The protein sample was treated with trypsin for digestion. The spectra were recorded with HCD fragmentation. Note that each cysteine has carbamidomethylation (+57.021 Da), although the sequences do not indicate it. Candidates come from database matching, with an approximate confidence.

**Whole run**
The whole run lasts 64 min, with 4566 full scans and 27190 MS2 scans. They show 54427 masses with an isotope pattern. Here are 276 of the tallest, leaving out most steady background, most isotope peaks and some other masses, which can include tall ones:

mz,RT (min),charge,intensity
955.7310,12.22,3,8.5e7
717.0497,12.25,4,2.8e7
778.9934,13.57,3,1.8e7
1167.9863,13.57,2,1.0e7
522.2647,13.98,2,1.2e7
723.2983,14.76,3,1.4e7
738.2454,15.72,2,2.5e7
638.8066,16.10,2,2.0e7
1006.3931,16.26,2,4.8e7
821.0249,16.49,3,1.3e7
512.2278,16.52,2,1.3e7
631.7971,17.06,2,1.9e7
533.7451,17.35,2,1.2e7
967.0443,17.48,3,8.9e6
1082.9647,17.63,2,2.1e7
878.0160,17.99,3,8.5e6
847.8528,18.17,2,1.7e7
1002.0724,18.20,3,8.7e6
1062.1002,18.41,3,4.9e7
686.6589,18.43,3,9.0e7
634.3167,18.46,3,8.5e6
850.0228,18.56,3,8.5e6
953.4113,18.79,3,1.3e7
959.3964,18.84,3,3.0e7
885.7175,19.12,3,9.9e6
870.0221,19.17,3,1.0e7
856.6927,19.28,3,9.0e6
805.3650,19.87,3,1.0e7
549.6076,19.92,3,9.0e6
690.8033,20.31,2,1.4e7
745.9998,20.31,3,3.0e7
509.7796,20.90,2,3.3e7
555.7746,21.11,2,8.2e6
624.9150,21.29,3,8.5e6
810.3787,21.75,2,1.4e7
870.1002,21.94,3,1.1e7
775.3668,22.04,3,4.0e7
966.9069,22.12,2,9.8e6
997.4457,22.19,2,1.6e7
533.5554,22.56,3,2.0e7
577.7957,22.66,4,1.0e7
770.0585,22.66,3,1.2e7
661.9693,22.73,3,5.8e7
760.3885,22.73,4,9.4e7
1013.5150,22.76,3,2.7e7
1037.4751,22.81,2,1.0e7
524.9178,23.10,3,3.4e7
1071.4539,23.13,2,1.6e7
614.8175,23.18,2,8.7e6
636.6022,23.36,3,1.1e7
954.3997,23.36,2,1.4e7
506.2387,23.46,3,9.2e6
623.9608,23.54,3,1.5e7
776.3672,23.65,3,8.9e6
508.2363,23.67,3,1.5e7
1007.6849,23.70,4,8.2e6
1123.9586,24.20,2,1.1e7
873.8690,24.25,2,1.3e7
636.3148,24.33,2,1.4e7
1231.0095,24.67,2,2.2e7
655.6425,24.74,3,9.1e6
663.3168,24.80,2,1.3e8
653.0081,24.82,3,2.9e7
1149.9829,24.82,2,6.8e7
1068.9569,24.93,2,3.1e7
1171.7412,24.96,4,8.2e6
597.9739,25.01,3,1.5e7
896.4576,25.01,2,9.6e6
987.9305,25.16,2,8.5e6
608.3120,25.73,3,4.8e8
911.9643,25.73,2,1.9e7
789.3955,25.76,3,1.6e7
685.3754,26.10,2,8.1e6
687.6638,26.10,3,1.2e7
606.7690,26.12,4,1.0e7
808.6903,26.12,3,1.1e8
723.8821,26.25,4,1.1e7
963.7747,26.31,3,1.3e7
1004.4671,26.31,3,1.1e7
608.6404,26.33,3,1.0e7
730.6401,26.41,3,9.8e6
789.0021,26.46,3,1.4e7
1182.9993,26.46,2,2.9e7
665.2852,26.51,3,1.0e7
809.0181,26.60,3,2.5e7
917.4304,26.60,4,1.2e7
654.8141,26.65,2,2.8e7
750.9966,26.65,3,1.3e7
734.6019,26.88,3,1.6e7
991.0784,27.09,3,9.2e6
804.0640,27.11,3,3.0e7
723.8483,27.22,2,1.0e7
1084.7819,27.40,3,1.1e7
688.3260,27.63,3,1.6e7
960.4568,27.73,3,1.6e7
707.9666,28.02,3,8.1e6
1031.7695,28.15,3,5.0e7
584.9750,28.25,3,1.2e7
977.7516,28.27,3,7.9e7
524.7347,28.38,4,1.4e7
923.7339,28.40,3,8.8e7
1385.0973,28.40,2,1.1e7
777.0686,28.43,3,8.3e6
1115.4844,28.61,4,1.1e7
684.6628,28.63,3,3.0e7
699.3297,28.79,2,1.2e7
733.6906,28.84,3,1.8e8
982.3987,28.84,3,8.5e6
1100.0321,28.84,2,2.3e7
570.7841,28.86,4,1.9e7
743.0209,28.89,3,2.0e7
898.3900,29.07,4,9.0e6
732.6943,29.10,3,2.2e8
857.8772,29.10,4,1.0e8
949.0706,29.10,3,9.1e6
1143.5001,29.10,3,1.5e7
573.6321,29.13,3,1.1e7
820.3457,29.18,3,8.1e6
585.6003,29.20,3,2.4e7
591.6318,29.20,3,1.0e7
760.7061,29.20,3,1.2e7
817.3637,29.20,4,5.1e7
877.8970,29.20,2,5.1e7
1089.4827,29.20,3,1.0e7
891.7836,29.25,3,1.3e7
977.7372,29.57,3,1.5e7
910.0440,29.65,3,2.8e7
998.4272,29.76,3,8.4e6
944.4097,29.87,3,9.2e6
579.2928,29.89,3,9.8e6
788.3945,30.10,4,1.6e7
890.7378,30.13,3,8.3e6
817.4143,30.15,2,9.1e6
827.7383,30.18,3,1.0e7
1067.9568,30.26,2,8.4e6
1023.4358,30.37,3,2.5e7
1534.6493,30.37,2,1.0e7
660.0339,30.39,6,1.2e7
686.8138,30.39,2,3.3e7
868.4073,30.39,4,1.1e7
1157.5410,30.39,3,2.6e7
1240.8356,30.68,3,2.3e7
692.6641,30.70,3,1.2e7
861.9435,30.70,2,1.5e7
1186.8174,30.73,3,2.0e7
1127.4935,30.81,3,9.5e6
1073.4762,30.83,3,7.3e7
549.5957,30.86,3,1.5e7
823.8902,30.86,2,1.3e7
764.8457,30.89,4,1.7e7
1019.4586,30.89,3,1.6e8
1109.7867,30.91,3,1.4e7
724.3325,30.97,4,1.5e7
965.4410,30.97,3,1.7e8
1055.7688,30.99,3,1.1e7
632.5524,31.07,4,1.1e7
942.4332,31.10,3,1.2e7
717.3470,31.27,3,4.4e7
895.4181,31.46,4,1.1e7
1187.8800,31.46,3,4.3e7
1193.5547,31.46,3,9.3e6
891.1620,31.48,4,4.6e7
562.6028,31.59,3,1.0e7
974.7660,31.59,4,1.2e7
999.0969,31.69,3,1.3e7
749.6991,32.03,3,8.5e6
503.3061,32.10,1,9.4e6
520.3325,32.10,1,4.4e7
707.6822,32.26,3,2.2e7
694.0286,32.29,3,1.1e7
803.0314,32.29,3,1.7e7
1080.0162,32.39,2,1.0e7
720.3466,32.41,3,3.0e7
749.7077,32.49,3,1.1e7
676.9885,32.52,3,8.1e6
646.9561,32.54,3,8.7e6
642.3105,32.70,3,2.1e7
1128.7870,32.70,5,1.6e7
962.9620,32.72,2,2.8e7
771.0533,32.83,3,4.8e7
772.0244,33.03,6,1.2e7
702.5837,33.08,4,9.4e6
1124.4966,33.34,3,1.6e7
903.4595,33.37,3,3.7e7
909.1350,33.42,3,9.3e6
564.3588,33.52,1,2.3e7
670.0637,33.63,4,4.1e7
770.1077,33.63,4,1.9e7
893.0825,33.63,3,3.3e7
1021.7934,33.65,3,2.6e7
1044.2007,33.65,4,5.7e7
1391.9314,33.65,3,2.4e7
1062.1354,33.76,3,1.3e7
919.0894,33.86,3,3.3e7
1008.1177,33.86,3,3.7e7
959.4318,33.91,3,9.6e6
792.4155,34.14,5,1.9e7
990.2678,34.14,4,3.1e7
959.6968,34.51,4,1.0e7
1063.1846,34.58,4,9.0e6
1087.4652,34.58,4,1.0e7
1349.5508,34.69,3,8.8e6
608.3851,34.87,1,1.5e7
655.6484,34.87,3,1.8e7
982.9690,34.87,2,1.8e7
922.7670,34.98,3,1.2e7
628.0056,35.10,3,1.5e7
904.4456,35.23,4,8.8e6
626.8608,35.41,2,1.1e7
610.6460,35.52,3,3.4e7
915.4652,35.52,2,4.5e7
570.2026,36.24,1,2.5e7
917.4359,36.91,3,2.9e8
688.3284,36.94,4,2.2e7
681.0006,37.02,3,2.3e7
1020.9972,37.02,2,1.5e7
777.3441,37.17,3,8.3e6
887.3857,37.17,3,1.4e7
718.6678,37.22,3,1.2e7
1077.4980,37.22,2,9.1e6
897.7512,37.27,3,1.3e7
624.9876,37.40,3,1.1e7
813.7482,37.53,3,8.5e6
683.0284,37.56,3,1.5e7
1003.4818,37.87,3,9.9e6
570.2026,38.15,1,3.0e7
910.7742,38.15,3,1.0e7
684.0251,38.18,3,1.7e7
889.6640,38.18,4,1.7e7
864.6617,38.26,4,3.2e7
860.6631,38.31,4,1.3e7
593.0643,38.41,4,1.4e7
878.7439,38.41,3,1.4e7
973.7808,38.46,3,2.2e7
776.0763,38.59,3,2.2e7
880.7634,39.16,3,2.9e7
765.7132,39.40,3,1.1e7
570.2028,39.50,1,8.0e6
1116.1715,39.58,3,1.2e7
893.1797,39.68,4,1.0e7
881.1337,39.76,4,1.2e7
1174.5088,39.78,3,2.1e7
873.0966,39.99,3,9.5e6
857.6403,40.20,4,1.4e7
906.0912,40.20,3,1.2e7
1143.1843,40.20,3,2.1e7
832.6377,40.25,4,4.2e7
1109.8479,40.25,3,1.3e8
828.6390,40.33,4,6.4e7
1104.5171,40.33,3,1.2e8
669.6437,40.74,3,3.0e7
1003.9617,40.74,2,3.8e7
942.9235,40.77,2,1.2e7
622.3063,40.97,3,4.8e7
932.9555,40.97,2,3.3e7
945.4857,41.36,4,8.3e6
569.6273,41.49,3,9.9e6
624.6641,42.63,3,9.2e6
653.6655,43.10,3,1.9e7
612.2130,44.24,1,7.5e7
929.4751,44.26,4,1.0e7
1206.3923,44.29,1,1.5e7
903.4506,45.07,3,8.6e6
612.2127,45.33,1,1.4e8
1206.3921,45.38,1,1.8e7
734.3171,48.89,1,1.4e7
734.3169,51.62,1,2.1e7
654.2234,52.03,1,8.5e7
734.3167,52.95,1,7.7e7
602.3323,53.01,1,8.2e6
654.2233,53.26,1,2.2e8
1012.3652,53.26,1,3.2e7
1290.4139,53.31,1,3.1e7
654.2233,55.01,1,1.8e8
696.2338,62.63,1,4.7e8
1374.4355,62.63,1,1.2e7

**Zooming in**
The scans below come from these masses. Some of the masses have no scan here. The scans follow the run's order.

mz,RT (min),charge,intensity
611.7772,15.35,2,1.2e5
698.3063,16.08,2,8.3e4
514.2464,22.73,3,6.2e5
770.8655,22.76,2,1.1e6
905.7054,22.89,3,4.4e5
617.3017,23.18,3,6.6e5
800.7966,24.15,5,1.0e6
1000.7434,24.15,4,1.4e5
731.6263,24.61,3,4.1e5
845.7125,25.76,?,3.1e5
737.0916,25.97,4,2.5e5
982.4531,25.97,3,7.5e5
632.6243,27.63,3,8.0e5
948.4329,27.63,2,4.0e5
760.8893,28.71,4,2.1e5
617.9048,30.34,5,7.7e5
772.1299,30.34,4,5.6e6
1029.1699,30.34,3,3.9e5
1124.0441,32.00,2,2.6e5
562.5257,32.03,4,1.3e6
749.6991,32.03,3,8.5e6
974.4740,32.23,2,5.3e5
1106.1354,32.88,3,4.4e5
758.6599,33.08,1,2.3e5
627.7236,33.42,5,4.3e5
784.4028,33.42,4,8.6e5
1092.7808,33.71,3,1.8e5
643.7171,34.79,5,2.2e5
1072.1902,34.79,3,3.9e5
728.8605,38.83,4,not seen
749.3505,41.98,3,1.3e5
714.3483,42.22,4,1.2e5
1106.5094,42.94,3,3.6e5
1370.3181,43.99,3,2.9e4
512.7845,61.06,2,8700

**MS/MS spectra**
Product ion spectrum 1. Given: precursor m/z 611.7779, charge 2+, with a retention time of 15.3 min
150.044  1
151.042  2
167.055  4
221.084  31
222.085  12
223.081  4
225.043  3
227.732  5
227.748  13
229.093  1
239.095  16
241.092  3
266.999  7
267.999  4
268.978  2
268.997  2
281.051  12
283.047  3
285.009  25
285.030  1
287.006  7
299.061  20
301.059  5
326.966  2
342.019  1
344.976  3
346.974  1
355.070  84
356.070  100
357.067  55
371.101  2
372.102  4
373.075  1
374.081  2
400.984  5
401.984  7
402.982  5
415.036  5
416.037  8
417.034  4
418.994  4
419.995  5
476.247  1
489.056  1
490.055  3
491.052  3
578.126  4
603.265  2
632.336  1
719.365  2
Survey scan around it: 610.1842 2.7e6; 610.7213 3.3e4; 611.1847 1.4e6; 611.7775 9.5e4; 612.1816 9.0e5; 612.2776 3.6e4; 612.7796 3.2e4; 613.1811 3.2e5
Fragment ions: 476.247 is y4, 632.336 is y6, 719.365 is y7, 229.093 is b2, 603.265 is parent-NH3 2+
First choice: NNM[Oxidation]QSGVNNTK - 90%

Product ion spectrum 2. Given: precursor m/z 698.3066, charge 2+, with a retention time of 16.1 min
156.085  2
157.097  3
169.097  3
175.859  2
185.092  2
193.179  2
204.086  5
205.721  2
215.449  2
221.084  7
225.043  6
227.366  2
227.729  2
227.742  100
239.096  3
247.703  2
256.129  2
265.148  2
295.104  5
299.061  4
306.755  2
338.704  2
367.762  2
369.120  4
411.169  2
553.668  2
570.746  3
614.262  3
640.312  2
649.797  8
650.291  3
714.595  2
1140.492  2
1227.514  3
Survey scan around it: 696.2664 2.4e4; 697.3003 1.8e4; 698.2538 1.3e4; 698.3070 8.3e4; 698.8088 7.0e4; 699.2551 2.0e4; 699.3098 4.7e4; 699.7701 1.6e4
Fragment ions: 1140.492 is y11, 570.746 is y11 2+, 1227.514 is y12, 614.262 is y12 2+, 169.097 is b2, 256.129 is b3
First choice: APSPSESSASCTSK - 60%; other - 40%

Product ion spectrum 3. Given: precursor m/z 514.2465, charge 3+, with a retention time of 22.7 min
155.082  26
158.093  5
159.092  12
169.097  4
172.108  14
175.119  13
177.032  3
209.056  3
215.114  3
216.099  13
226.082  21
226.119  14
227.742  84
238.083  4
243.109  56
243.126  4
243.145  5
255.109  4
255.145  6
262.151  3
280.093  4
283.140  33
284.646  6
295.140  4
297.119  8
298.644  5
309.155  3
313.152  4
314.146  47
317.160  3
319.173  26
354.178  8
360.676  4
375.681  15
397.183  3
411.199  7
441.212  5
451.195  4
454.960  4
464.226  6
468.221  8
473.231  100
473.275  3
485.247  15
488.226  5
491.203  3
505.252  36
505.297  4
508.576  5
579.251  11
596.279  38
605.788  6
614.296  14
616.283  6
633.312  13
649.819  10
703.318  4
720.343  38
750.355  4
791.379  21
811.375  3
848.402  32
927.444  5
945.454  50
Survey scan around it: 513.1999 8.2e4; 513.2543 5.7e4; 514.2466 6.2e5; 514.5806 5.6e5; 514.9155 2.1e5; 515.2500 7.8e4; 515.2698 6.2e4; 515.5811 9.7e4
Fragment ions: 175.119 is y1, 262.151 is y2, 319.173 is y3, 505.252 is y4, 633.312 is y5, 317.160 is y5 2+, 720.343 is y6, 360.676 is y6 2+, 791.379 is y7, 848.402 is y8, 945.454 is y9, 473.231 is y9 2+, 614.296 is y12 2+, 649.819 is y13 2+, 243.109 is b2, 314.146 is b3, 411.199 is b4, 468.221 is b5, 596.279 is b6, 750.355 is b8, 158.093 is y1-NH3, 488.226 is y4-NH3, 616.283 is y5-NH3, 703.318 is y6-NH3, 927.444 is y9-H2O, 464.226 is y9-H2O 2+, 605.788 is y12-NH3 2+, 226.082 is b2-NH3, 297.119 is b3-NH3, 451.195 is b5-NH3, 579.251 is b6-NH3, 215.114 is a2, 508.576 is parent-NH3 3+, 155.082 is int(PG), 169.097 is int(AP), 216.099 is int(SQ), 226.119 is int(QP), 283.140 is int(PGQ), 313.152 is int(PGAS), 354.178 is int(QAPG), 441.212 is int(PGASQ), 159.092 is W immonium
First choice: NQAPGQPGASQWGSR - 99%

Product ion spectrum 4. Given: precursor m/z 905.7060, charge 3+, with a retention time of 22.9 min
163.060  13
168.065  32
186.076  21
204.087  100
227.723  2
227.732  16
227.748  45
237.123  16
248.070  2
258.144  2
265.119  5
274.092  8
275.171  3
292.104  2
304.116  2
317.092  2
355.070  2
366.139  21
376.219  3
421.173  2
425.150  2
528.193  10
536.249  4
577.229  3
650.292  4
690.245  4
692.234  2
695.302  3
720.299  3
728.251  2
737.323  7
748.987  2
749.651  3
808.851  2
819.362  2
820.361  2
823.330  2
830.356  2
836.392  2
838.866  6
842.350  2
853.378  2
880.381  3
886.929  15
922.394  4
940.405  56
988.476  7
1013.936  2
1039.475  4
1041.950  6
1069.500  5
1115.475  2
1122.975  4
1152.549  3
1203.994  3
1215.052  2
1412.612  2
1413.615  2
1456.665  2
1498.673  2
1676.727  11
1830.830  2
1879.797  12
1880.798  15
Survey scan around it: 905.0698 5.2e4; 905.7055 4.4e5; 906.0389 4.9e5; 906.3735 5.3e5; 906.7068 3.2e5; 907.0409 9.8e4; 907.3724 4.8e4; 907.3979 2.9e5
Fragment ions: 275.171 is y2, 376.219 is y3, 536.249 is y4, 650.292 is y5, 737.323 is y6, 836.392 is y7, 1412.612 is y12, 265.119 is b2, 425.150 is b3, 728.251 is b6, 940.405 is b8, 258.144 is y2-NH3, 720.299 is y6-NH3, 819.362 is y7-NH3, 823.330 is b7-H2O, 922.394 is b8-H2O, 237.123 is a2, 168.065 is ox HexNAc-2H2O, 186.076 is ox HexNAc-H2O, 204.087 is ox HexNAc, 366.139 is ox HexHexNAc, 528.193 is ox Hex2HexNAc, 748.987 is Y3 3+, 838.866 is Y0 2+, 1041.950 is Y2 2+, 1122.975 is Y3 2+, 1203.994 is Y4 2+, 1676.727 is Y0, 1879.797 is Y1, 248.070 is int(CS), 304.116 is int(SSE), 1413.615 is y12 isotope, 1880.798 is Y1 isotope
First choice: TYCSSELVSNCTQK carrying about 1038 Da of N-glycan of unsettled composition - 90%

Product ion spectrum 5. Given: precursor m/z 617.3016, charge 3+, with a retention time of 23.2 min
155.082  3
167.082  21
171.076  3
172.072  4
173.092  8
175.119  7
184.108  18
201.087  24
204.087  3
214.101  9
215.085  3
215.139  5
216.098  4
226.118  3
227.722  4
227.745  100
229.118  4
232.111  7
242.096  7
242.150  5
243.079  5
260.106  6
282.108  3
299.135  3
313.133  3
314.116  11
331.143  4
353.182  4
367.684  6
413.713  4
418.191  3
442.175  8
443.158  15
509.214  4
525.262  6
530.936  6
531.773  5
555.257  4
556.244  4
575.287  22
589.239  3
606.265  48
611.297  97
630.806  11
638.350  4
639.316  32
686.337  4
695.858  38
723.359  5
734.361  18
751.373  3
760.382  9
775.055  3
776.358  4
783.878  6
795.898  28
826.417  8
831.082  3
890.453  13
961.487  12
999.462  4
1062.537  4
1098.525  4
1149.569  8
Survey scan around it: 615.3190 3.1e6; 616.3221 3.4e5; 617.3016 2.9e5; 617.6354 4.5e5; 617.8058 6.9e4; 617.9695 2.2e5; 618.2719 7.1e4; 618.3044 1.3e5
Fragment ions: 175.119 is y1, 509.214 is y4, 606.265 is y5, 734.361 is y6, 367.684 is y6 2+, 890.453 is y8, 961.487 is y9, 1062.537 is y10, 531.773 is y10 2+, 1149.569 is y11, 575.287 is y11 2+, 639.316 is y12 2+, 695.858 is y13 2+, 760.382 is y14 2+, 795.898 is y15 2+, 530.936 is y15 3+, 260.106 is b2, 331.143 is b3, 589.239 is y5-NH3, 630.806 is y12-NH3 2+, 751.373 is y14-H2O 2+, 242.096 is b2-H2O, 243.079 is b2-NH3, 313.133 is b3-H2O, 314.116 is b3-NH3, 442.175 is b4-H2O, 443.158 is b4-NH3, 555.257 is b5-H2O, 556.244 is b5-NH3, 999.462 is b10-H2O, 1098.525 is b11-H2O, 232.111 is a2, 611.297 is parent-H2O 3+, 155.082 is int(TA-H2O), 173.092 is int(TA), 201.087 is int(AE), 216.098 is int(QS), 242.150 is int(IQ)
First choice: QMAEIQSTAGVKPSCSR - 99%

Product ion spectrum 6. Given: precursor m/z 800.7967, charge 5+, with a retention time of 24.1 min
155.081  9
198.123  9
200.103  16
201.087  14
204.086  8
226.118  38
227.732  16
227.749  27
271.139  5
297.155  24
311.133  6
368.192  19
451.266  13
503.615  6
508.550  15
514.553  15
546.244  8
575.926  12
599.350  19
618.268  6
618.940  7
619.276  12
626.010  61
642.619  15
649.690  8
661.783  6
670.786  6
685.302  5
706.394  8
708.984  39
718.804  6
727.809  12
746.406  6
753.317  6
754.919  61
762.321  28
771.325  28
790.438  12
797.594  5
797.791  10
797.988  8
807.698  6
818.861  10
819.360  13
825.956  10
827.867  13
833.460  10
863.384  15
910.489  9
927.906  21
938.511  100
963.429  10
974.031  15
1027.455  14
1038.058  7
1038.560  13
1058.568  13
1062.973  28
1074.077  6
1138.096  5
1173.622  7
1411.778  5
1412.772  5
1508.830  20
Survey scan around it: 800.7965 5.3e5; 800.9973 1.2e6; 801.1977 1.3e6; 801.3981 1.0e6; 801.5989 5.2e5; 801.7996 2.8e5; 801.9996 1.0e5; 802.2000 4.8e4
Fragment ions: 599.350 is y5, 833.460 is y7, 1058.568 is y9, 1411.778 is y12, 706.394 is y12 2+, 1508.830 is y13, 754.919 is y13 2+, 503.615 is y13 3+, 790.438 is y14 2+, 825.956 is y15 2+, 938.511 is y17 2+, 626.010 is y17 3+, 974.031 is y18 2+, 649.690 is y18 3+, 1038.058 is y19 2+, 1138.096 is y21 2+, 1173.622 is y22 2+, 155.081 is b2, 670.786 is b15 2+, 727.809 is b16 2+, 771.325 is b17 2+, 827.867 is b18 2+, 863.384 is b19 2+, 927.906 is b20 2+, 963.429 is b21 2+, 1027.455 is b22 2+, 1062.973 is b23 2+, 746.406 is y13-NH3 2+, 618.268 is b14-H2O 2+, 661.783 is b15-H2O 2+, 718.804 is b16-H2O 2+, 762.321 is b17-H2O 2+, 818.861 is b18-H2O 2+, 819.360 is b18-NH3 2+, 198.123 is int(PQ-CO), 200.103 is int(AQ), 201.087 is int(AE), 226.118 is int(PQ), 271.139 is int(AQA), 297.155 is int(QAP), 368.192 is int(AQAP), 451.266 is int(PPQK), 1038.560 is y19 2+ isotope, 1412.772 is y12 isotope
First choice: PGGPTTTHGDASSSSNSLAEAQAPQAAPPQKPQPHPQLNK - 90%

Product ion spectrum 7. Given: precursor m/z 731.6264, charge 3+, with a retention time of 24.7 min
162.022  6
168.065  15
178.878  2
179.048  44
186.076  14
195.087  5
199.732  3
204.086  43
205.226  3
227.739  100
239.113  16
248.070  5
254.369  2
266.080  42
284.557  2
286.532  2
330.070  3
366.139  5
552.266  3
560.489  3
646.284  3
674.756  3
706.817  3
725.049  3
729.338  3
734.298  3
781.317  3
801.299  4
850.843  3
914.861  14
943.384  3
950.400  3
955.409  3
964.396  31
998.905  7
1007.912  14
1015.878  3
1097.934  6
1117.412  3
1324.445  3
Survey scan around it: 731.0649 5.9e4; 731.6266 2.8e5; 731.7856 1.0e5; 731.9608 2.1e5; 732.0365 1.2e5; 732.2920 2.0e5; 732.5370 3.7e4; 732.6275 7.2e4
Fragment ions: 179.048 is y1, 266.080 is y2, 239.113 is b2, 801.299 is b8, 1117.412 is b11, 734.298 is b14 2+, 914.861 is b17 2+, 964.396 is b18 2+, 1007.912 is b19 2+, 248.070 is y2-H2O, 998.905 is b19-H2O 2+
First choice: THSDSSEGMGQVNHTMEVSC - 90%

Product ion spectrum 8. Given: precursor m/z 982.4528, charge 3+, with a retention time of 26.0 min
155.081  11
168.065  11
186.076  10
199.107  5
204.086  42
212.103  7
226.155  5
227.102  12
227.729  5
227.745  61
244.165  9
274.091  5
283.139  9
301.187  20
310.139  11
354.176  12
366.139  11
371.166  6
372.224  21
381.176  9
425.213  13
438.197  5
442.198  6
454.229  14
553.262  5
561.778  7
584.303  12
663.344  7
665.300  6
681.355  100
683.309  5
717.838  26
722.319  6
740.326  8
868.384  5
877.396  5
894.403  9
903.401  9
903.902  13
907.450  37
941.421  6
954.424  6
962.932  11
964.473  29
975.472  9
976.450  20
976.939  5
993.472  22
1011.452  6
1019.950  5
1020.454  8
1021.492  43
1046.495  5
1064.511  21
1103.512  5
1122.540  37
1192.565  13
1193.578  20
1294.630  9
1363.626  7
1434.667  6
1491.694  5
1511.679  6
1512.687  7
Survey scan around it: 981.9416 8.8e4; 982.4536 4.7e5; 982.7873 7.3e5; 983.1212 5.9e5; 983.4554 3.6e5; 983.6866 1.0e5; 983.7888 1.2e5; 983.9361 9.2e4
Fragment ions: 244.165 is y2, 301.187 is y3, 372.224 is y4, 584.303 is y6, 681.355 is y7, 907.450 is y9, 454.229 is y9 2+, 964.473 is y10, 1021.492 is y11, 1122.540 is y12, 561.778 is y12 2+, 1193.578 is y13, 1294.630 is y14, 1511.679 is y16, 877.396 is y19 2+, 941.421 is y21 2+, 976.939 is y22 2+, 1103.512 is y25 2+, 155.081 is b2, 212.103 is b3, 283.139 is b4, 354.176 is b5, 425.213 is b6, 683.309 is b10, 740.326 is b11, 894.403 is b13, 993.472 is b14, 1064.511 is b15, 1192.565 is b17, 1363.626 is b19, 1434.667 is b20, 1491.694 is b21, 226.155 is y2-H2O, 663.344 is y7-H2O, 553.262 is y12-NH3 2+, 868.384 is y19-H2O 2+, 903.902 is y20-H2O 2+, 665.300 is b10-H2O, 722.319 is b11-H2O, 1046.495 is b15-H2O, 976.450 is parent-H2O 3+, 199.107 is int(PE-CO), 227.102 is int(PE), 310.139 is int(PPD), 381.176 is int(GPEP), 438.197 is int(PPDAG), 1512.687 is y16 isotope
First choice: GPGAAAGGGSGPGVAGAGNAGCTATGGPEPPDAGPK - 99%

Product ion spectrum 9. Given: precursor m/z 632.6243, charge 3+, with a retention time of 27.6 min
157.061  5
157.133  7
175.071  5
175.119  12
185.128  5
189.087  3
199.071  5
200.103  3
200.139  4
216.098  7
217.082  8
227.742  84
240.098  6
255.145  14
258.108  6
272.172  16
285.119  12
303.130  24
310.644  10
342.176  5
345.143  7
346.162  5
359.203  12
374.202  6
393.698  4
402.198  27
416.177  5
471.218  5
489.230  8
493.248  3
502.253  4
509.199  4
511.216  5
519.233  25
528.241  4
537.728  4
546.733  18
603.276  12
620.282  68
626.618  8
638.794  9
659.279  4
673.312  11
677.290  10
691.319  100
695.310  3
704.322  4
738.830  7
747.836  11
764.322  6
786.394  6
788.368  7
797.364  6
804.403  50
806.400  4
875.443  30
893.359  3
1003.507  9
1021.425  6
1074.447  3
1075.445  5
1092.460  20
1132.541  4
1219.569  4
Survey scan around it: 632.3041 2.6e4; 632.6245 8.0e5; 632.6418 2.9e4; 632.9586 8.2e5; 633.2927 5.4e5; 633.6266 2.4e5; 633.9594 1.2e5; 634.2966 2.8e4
Fragment ions: 175.119 is y1, 272.172 is y2, 359.203 is y3, 519.233 is y4, 620.282 is y5, 310.644 is y5 2+, 691.319 is y6, 346.162 is y6 2+, 804.403 is y7, 875.443 is y8, 502.253 is y9 2+, 1132.541 is y10, 1219.569 is y11, 704.322 is y13 2+, 747.836 is y14 2+, 797.364 is y15 2+, 175.071 is b2, 303.130 is b3, 402.198 is b4, 489.230 is b5, 677.290 is b7, 764.322 is b8, 893.359 is b9, 1021.425 is b10, 1092.460 is b11, 255.145 is y2-NH3, 342.176 is y3-NH3, 673.312 is y6-H2O, 786.394 is y7-H2O, 393.698 is y7-H2O 2+, 493.248 is y9-H2O 2+, 695.310 is y13-H2O 2+, 738.830 is y14-H2O 2+, 788.368 is y15-H2O 2+, 157.061 is b2-H2O, 285.119 is b3-H2O, 471.218 is b5-H2O, 528.241 is b6-H2O, 659.279 is b7-H2O, 1074.447 is b11-H2O, 374.202 is a4, 626.618 is parent-H2O 3+, 157.133 is int(AL-CO), 185.128 is int(AL), 189.087 is int(SE-CO), 199.071 is int(SE-H2O), 200.103 is int(QA), 216.098 is int(SQ), 217.082 is int(SE), 240.098 is int(EQ-H2O), 258.108 is int(EQ), 345.143 is int(SEQ), 416.177 is int(SEQA), 1075.445 is b11-H2O isotope
First choice: SSQVSGMSEQALATCSPR - 99%

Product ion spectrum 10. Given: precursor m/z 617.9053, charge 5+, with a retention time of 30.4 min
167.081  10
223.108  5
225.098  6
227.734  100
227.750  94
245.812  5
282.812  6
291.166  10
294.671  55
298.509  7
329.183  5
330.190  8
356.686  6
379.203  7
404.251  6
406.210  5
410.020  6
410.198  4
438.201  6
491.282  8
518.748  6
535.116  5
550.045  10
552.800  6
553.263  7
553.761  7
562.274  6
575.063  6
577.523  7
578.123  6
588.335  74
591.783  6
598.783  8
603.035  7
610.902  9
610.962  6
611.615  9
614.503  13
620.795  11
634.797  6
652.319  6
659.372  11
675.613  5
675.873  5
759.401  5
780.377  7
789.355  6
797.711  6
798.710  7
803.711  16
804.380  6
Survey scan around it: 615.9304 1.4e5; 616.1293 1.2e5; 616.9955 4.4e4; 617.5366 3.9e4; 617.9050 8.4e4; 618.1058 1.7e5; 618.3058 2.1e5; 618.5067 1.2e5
Fragment ions: 291.166 is y3, 404.251 is y4, 491.282 is y5, 588.335 is y6, 294.671 is y6 2+, 659.372 is y7, 330.190 is y7 2+, 329.183 is b4, 652.319 is b6, 780.377 is b7, 518.748 is b9 2+, 553.263 is b10-H2O 2+, 634.797 is b11-H2O 2+, 614.503 is parent-NH3 5+, 553.761 is b10-H2O 2+ isotope
First choice: AAVSHWQQQSYLDSGIHSGATTTAPSLSGK - 90%

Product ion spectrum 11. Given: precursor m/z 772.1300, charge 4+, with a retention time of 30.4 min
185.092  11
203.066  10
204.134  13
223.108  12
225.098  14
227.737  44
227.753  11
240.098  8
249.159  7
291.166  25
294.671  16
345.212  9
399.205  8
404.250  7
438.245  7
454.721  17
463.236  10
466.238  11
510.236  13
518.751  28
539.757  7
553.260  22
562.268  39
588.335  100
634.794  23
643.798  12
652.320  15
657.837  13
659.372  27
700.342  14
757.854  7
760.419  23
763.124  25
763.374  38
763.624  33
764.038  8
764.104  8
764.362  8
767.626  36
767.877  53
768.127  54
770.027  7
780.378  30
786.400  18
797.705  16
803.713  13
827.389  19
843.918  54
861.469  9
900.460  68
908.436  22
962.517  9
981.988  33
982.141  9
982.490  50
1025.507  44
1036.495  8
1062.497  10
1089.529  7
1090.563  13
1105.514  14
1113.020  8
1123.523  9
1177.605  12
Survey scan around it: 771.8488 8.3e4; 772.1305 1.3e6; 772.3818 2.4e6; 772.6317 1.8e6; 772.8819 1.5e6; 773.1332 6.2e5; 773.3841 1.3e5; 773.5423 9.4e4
Same neutral mass as scan 10, at another charge and at about the same time. Shared peaks include scan 10's b6, b7, b9 2+, y3, y4, y6, y6 2+ and y7.
Fragment ions: 204.134 is y2, 291.166 is y3, 404.250 is y4, 588.335 is y6, 294.671 is y6 2+, 659.372 is y7, 760.419 is y8, 861.469 is y9, 962.517 is y10, 1090.563 is y12, 1177.605 is y13, 657.837 is y14 2+, 786.400 is y17 2+, 843.918 is y18 2+, 900.460 is y19 2+, 981.988 is y20 2+, 1025.507 is y21 2+, 1089.529 is y22 2+, 466.238 is b5, 652.320 is b6, 780.378 is b7, 908.436 is b8, 454.721 is b8 2+, 1036.495 is b9, 518.751 is b9 2+, 1123.523 is b10, 562.268 is b10 2+, 643.798 is b11 2+, 700.342 is b12 2+, 757.854 is b13 2+, 1062.497 is b20 2+, 1113.020 is b21 2+, 510.236 is b9-NH3 2+, 1105.514 is b10-H2O, 553.260 is b10-H2O 2+, 634.794 is b11-H2O 2+, 438.245 is a5, 767.626 is parent-H2O 4+, 767.877 is parent-NH3 4+, 185.092 is int(PS), 203.066 is int(DS), 225.098 is int(SH), 768.127 is parent-NH3 4+ isotope, 982.490 is y20 2+ isotope
First choice: AAVSHWQQQSYLDSGIHSGATTTAPSLSGK - 99%

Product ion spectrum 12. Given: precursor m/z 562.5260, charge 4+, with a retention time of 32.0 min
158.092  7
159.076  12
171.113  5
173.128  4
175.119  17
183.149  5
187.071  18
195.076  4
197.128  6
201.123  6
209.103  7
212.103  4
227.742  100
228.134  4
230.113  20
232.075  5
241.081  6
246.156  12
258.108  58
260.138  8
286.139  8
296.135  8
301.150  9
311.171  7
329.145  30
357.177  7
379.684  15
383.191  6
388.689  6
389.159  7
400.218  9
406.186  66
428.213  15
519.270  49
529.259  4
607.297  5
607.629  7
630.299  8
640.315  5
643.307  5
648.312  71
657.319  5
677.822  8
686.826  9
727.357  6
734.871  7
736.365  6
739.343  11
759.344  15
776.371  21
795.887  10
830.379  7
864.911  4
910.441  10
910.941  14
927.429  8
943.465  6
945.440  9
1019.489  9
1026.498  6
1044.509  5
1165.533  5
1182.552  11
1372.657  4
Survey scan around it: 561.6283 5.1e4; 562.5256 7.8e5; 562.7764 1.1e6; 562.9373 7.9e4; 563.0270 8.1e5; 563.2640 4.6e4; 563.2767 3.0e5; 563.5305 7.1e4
Fragment ions: 175.119 is y1, 246.156 is y2, 406.186 is y3, 519.270 is y4, 260.138 is y4 2+, 648.312 is y5, 776.371 is y6, 388.689 is y6 2+, 1019.489 is y9, 1182.552 is y10, 739.343 is y13 2+, 795.887 is y14 2+, 910.441 is y16 2+, 607.297 is y16 3+, 640.315 is y17 3+, 258.108 is b3, 329.145 is b4, 428.213 is b5, 529.259 is b6, 657.319 is b7, 643.307 is b13 2+, 1372.657 is b14, 686.826 is b14 2+, 736.365 is b15 2+, 864.911 is b17 2+, 158.092 is y1-NH3, 389.159 is y3-NH3, 630.299 is y5-H2O, 759.344 is y6-NH3, 379.684 is y6-H2O 2+, 945.440 is y8-NH3, 1165.533 is y10-NH3, 677.822 is b14-H2O 2+, 727.357 is b15-H2O 2+, 230.113 is a3, 301.150 is a4, 400.218 is a5, 159.076 is int(SA), 171.113 is int(AV), 173.128 is int(VT-CO), 187.071 is int(AD), 201.123 is int(VT), 209.103 is int(AH), 228.134 is int(VQ), 232.075 is int(CA), 286.139 is int(DAV), 296.135 is int(SAH), 357.177 is int(VQE), 607.629 is y16 3+ isotope, 910.941 is y16 2+ isotope
First choice: AADAVTQISAHYGSVQEICAR - 99%

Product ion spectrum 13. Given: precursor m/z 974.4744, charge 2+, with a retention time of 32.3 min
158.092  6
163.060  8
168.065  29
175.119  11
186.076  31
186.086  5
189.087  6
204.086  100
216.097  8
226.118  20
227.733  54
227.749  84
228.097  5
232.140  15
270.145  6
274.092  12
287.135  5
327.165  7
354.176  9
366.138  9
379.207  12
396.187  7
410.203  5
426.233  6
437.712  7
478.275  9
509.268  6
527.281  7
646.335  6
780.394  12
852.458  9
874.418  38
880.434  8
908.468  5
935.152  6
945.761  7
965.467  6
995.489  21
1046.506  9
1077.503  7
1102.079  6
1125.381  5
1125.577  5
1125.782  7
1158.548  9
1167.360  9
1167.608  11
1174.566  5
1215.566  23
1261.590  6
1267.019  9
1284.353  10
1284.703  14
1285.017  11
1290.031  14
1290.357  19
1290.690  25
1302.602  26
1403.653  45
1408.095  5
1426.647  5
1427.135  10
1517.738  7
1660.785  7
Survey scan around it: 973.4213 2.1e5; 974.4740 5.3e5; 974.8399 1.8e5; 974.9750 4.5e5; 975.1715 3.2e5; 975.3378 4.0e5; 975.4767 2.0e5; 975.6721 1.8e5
Fragment ions: 175.119 is y1, 646.335 is y5, 880.434 is y7, 1302.602 is b12, 1403.653 is b13, 158.092 is y1-NH3, 965.467 is parent-H2O 2+
First choice: VAHGDPIQYSSFTLPCR - 90%

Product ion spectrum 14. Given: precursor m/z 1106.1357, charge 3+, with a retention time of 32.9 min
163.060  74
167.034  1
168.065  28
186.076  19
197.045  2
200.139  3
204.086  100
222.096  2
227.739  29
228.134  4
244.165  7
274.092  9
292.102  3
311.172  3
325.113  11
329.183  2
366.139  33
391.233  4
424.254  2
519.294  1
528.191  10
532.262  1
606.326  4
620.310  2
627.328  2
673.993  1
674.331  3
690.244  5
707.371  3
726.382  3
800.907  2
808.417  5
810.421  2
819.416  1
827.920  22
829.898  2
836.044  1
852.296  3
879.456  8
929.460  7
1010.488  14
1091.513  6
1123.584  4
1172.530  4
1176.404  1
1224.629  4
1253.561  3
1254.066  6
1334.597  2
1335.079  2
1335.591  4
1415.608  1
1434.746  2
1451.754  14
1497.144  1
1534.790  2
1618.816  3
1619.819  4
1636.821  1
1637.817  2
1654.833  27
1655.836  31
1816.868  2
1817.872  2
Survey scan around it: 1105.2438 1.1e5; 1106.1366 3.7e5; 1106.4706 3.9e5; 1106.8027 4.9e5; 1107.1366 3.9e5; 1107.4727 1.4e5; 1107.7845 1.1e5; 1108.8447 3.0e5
Fragment ions: 244.165 is y2, 391.233 is y3, 519.294 is y4, 606.326 is y5, 707.371 is y6, 808.417 is y7, 879.456 is y8, 1010.488 is y9, 1123.584 is y10, 1224.629 is y11, 228.134 is b2, 329.183 is b3, 311.172 is b3-H2O, 424.254 is b4-H2O, 200.139 is a2, 168.065 is ox HexNAc-2H2O, 186.076 is ox HexNAc-H2O, 204.086 is ox HexNAc, 366.139 is ox HexHexNAc, 528.191 is ox Hex2HexNAc, 673.993 is Y3 3+, 726.382 is Y0 2+, 827.920 is Y1 2+, 929.460 is Y2 2+, 1091.513 is Y4 2+, 1172.530 is Y5 2+, 1451.754 is Y0, 1654.833 is Y1, 674.331 is Y3 3+ isotope, 1655.836 is Y1 isotope
First choice: NLTLMATTSQFPK, glycosylated (about 1865 Da of glycan, composition uncertain) - 90%

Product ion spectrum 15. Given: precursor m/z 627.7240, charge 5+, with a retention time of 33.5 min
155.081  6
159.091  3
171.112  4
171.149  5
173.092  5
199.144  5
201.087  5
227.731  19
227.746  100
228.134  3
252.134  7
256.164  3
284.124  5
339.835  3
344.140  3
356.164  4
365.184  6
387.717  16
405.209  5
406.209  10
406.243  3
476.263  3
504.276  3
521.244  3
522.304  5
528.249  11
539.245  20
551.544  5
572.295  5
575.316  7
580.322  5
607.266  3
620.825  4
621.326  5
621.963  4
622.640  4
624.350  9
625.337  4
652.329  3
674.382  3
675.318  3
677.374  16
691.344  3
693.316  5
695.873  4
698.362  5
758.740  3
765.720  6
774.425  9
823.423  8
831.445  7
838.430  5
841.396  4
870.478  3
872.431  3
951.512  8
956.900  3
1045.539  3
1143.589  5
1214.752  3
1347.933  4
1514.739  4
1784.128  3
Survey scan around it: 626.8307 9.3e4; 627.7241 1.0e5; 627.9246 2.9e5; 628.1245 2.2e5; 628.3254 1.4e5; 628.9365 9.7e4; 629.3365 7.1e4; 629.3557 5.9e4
Fragment ions: 580.322 is y6, 677.374 is y7, 774.425 is y8, 387.717 is y8 2+, 831.445 is y9, 1143.589 is y13, 572.295 is y13 2+, 620.825 is y14 2+, 823.423 is y19 2+, 199.144 is b2, 838.430 is b9, 951.512 is b10, 171.149 is a2, 1045.539 is parent 3+, 252.134 is int(PGP), 284.124 is int(PAD), 406.209 is int(PGPPG), 539.245 is int(PPAASD), 621.326 is y14 2+ isotope
First choice: VVTPPAASDIPADSPAPGPPGPPGSAGPPGPPGPR - 90%

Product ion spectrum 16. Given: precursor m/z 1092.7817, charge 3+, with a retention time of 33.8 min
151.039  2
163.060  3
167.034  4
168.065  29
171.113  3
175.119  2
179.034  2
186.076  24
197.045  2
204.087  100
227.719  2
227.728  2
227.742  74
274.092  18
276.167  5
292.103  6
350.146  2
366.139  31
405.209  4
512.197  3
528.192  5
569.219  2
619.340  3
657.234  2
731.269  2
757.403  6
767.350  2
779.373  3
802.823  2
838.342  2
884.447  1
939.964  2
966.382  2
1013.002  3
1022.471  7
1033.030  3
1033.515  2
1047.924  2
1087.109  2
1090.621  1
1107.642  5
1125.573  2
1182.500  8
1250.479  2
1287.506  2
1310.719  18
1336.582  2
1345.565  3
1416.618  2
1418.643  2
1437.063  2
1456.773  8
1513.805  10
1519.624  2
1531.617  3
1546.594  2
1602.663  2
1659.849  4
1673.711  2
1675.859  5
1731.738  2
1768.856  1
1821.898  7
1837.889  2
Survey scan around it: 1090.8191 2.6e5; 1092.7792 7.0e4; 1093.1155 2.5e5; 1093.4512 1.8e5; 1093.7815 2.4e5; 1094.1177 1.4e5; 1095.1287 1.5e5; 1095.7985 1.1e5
Fragment ions: 175.119 is y1, 276.167 is y2, 405.209 is y3, 619.340 is y5, 779.373 is y6, 1022.471 is y8, 1182.500 is y9, 1345.565 is y10, 1531.617 is y12, 1602.663 is y13, 1673.711 is y14, 171.113 is b2, 767.350 is b7, 1287.506 is b12, 1546.594 is b14, 966.382 is b19 2+, 1047.924 is b20 2+, 1087.109 is parent-NH3 3+
First choice: VAACEVHSTCGDCVGAADAYCGWCTLETR - 90%

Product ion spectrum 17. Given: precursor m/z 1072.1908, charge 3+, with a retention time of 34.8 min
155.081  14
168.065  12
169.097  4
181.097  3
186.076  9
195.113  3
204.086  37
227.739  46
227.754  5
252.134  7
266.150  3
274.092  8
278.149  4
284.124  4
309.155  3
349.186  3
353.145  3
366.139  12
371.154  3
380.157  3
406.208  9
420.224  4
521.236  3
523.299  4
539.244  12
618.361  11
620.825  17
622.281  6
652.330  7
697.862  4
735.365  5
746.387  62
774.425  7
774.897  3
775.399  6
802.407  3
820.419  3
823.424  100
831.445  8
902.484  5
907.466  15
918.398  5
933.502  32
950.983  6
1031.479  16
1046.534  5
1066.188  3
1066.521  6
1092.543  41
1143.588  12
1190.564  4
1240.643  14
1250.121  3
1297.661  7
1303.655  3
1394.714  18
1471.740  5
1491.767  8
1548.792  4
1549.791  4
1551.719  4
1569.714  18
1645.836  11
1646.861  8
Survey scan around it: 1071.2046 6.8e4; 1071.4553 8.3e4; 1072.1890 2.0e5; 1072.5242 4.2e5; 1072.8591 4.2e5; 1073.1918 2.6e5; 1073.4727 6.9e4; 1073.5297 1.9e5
Relative to scan 15, the neutral mass is about 79.97 Da heavier. The peaks in common include scan 15's y8, y9, y13, y14 2+ and y19 2+. Moved by the same mass: scan 15's b9 to 918.398, b10 to 1031.479.
Fragment ions: 523.299 is y5, 774.425 is y8, 831.445 is y9, 902.484 is y10, 1046.534 is y12, 1143.588 is y13, 1240.643 is y14, 620.825 is y14 2+, 1297.661 is y15, 1394.714 is y16, 697.862 is y16 2+, 1491.767 is y17, 746.387 is y17 2+, 1548.792 is y18, 774.897 is y18 2+, 1645.836 is y19, 823.424 is y19 2+, 907.466 is y21 2+, 950.983 is y22 2+, 1092.543 is y25 2+, 1250.121 is y28 2+, 380.157 is b3, 918.398 is b9, 1031.479 is b10, 1569.714 is b16, 618.361 is b7-H3PO4, 820.419 is b9-H3PO4, 933.502 is b10-H3PO4, 1303.655 is b14-H3PO4, 1471.740 is b16-H3PO4, 1551.719 is b16-H2O, 1066.188 is parent-H2O 3+, 1066.521 is parent-NH3 3+, 155.081 is int(PG), 169.097 is int(PA), 195.113 is int(PP), 252.134 is int(PGP), 266.150 is int(PPA), 284.124 is int(PAD), 309.155 is int(GPPG), 349.186 is int(PGPP), 371.154 is int(PADS), 406.208 is int(PGPPG), 420.224 is int(PAPGP), 539.244 is int(PPAASD), 775.399 is y18 2+ isotope, 1549.791 is y18 isotope
First choice: VVT[Phospho]PPAASDIPADSPAPGPPGPPGSAGPPGPPGPR - 90%

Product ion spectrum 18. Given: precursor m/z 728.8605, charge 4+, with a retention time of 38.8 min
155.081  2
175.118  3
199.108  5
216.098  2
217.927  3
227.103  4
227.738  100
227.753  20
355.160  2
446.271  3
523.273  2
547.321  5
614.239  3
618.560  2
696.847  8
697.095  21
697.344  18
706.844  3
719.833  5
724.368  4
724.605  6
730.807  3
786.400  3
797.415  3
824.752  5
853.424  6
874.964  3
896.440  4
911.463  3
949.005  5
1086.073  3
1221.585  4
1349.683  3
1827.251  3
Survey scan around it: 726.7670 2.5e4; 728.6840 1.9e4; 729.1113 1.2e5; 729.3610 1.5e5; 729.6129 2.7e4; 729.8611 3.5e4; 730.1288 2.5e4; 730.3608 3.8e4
Fragment ions: 175.118 is y1, 446.271 is y4, 547.321 is y5, 797.415 is y7, 911.463 is y8, 1221.585 is y10, 1349.683 is y11, 874.964 is y15 2+, 1086.073 is y18 2+, 853.424 is y22 3+, 896.440 is y23 3+, 696.847 is y24 4+, 355.160 is b4, 614.239 is b7, 724.605 is parent-NH3 4+, 697.095 is y24 4+ isotope, 697.344 is y24 4+ 2nd isotope
First choice: AGPESDGQFQFTGIKKYFNSYTLTGR - 90%

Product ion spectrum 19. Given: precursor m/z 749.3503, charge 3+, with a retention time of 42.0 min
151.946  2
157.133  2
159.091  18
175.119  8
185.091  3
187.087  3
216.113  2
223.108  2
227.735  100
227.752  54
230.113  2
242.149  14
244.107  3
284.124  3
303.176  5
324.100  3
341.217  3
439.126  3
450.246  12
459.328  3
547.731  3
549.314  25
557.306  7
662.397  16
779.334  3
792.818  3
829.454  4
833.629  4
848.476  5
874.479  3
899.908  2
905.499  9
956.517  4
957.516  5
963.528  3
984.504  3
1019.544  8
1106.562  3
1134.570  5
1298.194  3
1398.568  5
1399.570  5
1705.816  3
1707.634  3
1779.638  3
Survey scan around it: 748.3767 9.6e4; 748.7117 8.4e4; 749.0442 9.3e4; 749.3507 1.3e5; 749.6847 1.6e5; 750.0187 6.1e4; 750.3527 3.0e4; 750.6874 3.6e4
Fragment ions: 175.119 is y1, 303.176 is y2, 450.246 is y3, 549.314 is y4, 662.397 is y5, 848.476 is y6, 905.499 is y7, 1019.544 is y9, 1134.570 is y10, 242.149 is b2, 341.217 is b3, 779.334 is b6, 1398.568 is b13, 439.126 is int(YCD), 159.091 is W immonium, 1399.570 is b13 isotope
First choice: LQVYCDMTTDGGGWIVFQR - 99%

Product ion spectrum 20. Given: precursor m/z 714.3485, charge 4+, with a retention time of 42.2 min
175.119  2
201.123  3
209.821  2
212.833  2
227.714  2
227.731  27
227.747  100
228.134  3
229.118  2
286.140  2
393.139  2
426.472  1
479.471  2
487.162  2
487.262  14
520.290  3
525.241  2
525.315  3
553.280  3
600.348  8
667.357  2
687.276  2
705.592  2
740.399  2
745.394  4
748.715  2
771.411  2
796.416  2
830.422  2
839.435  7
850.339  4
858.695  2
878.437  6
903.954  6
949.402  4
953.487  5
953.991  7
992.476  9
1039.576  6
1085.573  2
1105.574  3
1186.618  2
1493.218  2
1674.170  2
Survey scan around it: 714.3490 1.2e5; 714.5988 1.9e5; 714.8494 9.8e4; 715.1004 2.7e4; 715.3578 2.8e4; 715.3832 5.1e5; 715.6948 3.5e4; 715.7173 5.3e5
Fragment ions: 525.315 is y5, 1085.573 is y10, 1186.618 is y11, 667.357 is y12 2+, 745.394 is y14 2+, 839.435 is y16 2+, 903.954 is y17 2+, 953.487 is y18 2+, 687.276 is b7, 850.339 is b8, 949.402 is b9, 830.422 is y16-H2O 2+, 953.991 is y18 2+ isotope
First choice: WGDAGAEYVVESTGVFTTMEKAGAHLK - 90%

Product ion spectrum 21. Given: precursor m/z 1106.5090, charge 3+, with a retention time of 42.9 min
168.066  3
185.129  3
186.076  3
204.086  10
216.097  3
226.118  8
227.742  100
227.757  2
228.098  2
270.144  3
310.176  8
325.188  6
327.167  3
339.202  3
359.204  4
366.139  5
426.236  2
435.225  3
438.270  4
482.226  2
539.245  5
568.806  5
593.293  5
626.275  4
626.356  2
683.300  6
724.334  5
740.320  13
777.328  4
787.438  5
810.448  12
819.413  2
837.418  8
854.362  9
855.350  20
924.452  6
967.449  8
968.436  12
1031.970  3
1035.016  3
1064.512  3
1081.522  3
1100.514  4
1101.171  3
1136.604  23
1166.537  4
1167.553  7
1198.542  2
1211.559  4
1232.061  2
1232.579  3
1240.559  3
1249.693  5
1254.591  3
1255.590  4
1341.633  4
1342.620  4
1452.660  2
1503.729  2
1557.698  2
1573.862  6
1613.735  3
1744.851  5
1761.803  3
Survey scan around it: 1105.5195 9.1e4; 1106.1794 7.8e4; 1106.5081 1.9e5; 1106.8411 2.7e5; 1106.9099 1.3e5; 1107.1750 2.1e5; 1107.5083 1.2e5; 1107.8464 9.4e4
Fragment ions: 310.176 is y2, 482.226 is y4, 539.245 is y5, 626.275 is y6, 683.300 is y7, 740.320 is y8, 855.350 is y9, 968.436 is y10, 1081.522 is y11, 1255.590 is y13, 1342.620 is y14, 1557.698 is y16, 185.129 is b2, 435.225 is b4, 593.293 is b6, 724.334 is b7, 837.418 is b8, 924.452 is b9, 1211.559 is b12, 1613.735 is b16, 1452.660 is y15-H2O, 819.413 is b8-H2O, 1064.512 is b11-H2O, 1100.514 is parent-H2O 3+
First choice: LAYSSAMLSSAESSLDFSQSSSLLN[Deamidated]GGSGGDYK - 80%; LAYSSAMLSSAESSLDFSQSSSLLNGGSGGDYK picked at isotope +1 - 15%

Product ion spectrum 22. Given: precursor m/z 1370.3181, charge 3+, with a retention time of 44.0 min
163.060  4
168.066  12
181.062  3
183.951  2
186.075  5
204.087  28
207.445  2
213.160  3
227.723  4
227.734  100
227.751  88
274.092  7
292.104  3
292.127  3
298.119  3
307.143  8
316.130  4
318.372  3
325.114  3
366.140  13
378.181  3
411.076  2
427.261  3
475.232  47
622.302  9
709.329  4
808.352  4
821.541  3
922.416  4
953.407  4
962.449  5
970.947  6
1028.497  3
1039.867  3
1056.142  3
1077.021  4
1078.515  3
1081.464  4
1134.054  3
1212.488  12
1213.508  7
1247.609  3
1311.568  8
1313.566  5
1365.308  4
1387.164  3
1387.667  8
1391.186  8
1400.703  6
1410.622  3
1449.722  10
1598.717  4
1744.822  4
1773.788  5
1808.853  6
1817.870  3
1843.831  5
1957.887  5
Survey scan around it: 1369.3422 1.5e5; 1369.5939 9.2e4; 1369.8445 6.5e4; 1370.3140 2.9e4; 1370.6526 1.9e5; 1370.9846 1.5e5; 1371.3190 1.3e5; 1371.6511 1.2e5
Fragment ions: 307.143 is y2, 378.181 is y3, 475.232 is y4, 622.302 is y5, 709.329 is y6, 953.407 is y8, 1081.464 is y9, 1212.488 is y10, 1311.568 is y11, 1410.622 is y12, 1598.717 is y14, 1843.831 is y17, 922.416 is y17 2+, 1028.497 is y19 2+, 316.130 is b2, 970.947 is b15 2+, 1077.021 is b17 2+, 1817.870 is b31 2+, 298.119 is b2-H2O, 1213.508 is b9-NH3, 962.449 is b15-NH3 2+, 1247.609 is b21-NH3 2+, 1391.186 is b24-NH3 2+, 1808.853 is b31-H2O 2+
First choice: EWYQQTHEQQQQLNVLVLASSSTVVMQDESFPACK - 90%

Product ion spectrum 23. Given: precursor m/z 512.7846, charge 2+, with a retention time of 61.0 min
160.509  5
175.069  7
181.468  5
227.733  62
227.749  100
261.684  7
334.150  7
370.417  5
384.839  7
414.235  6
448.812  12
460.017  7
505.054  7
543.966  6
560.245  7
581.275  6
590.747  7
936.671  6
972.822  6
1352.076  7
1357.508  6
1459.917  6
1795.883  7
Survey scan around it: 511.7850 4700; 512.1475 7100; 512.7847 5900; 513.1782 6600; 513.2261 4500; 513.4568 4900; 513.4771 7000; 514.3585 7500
Fragment ions: none made
First choice: none found

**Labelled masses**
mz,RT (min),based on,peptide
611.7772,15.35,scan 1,NNM[Oxidation]QSGVNNTK
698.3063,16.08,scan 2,APSPSESSASCTSK (uncertain)
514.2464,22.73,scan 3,NQAPGQPGASQWGSR
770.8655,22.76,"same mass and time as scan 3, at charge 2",NQAPGQPGASQWGSR
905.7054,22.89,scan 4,TYCSSELVSNCTQK carrying about 1038 Da of N-glycan of unsettled composition
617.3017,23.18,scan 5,QMAEIQSTAGVKPSCSR
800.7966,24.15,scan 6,PGGPTTTHGDASSSSNSLAEAQAPQAAPPQKPQPHPQLNK
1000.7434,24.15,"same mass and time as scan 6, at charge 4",PGGPTTTHGDASSSSNSLAEAQAPQAAPPQKPQPHPQLNK
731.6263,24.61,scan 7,THSDSSEGMGQVNHTMEVSC
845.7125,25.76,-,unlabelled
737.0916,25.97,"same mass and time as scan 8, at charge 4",GPGAAAGGGSGPGVAGAGNAGCTATGGPEPPDAGPK
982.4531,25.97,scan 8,GPGAAAGGGSGPGVAGAGNAGCTATGGPEPPDAGPK
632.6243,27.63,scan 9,SSQVSGMSEQALATCSPR
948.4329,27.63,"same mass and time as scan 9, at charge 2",SSQVSGMSEQALATCSPR
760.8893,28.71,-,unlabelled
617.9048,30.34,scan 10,AAVSHWQQQSYLDSGIHSGATTTAPSLSGK
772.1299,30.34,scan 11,AAVSHWQQQSYLDSGIHSGATTTAPSLSGK
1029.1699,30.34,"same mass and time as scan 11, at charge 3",AAVSHWQQQSYLDSGIHSGATTTAPSLSGK
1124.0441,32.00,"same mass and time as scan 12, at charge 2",AADAVTQISAHYGSVQEICAR
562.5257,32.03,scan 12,AADAVTQISAHYGSVQEICAR
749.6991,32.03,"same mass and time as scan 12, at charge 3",AADAVTQISAHYGSVQEICAR
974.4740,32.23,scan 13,VAHGDPIQYSSFTLPCR
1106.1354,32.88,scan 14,"NLTLMATTSQFPK with an N-glycan of about 1865 Da, composition not settled"
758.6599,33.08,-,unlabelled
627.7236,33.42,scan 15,VVTPPAASDIPADSPAPGPPGPPGSAGPPGPPGPR
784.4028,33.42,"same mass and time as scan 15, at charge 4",VVTPPAASDIPADSPAPGPPGPPGSAGPPGPPGPR
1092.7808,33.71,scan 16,VAACEVHSTCGDCVGAADAYCGWCTLETR
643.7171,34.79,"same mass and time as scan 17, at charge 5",VVT[Phospho]PPAASDIPADSPAPGPPGPPGSAGPPGPPGPR
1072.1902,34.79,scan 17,VVT[Phospho]PPAASDIPADSPAPGPPGPPGSAGPPGPPGPR
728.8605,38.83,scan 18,AGPESDGQFQFTGIKKYFNSYTLTGR
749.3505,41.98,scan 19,LQVYCDMTTDGGGWIVFQR
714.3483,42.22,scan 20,WGDAGAEYVVESTGVFTTMEKAGAHLK
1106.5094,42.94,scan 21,LAYSSAMLSSAESSLDFSQSSSLLN[Deamidated]GGSGGDYK (modification uncertain)
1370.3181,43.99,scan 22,EWYQQTHEQQQQLNVLVLASSSTVVMQDESFPACK
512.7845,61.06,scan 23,unlabelled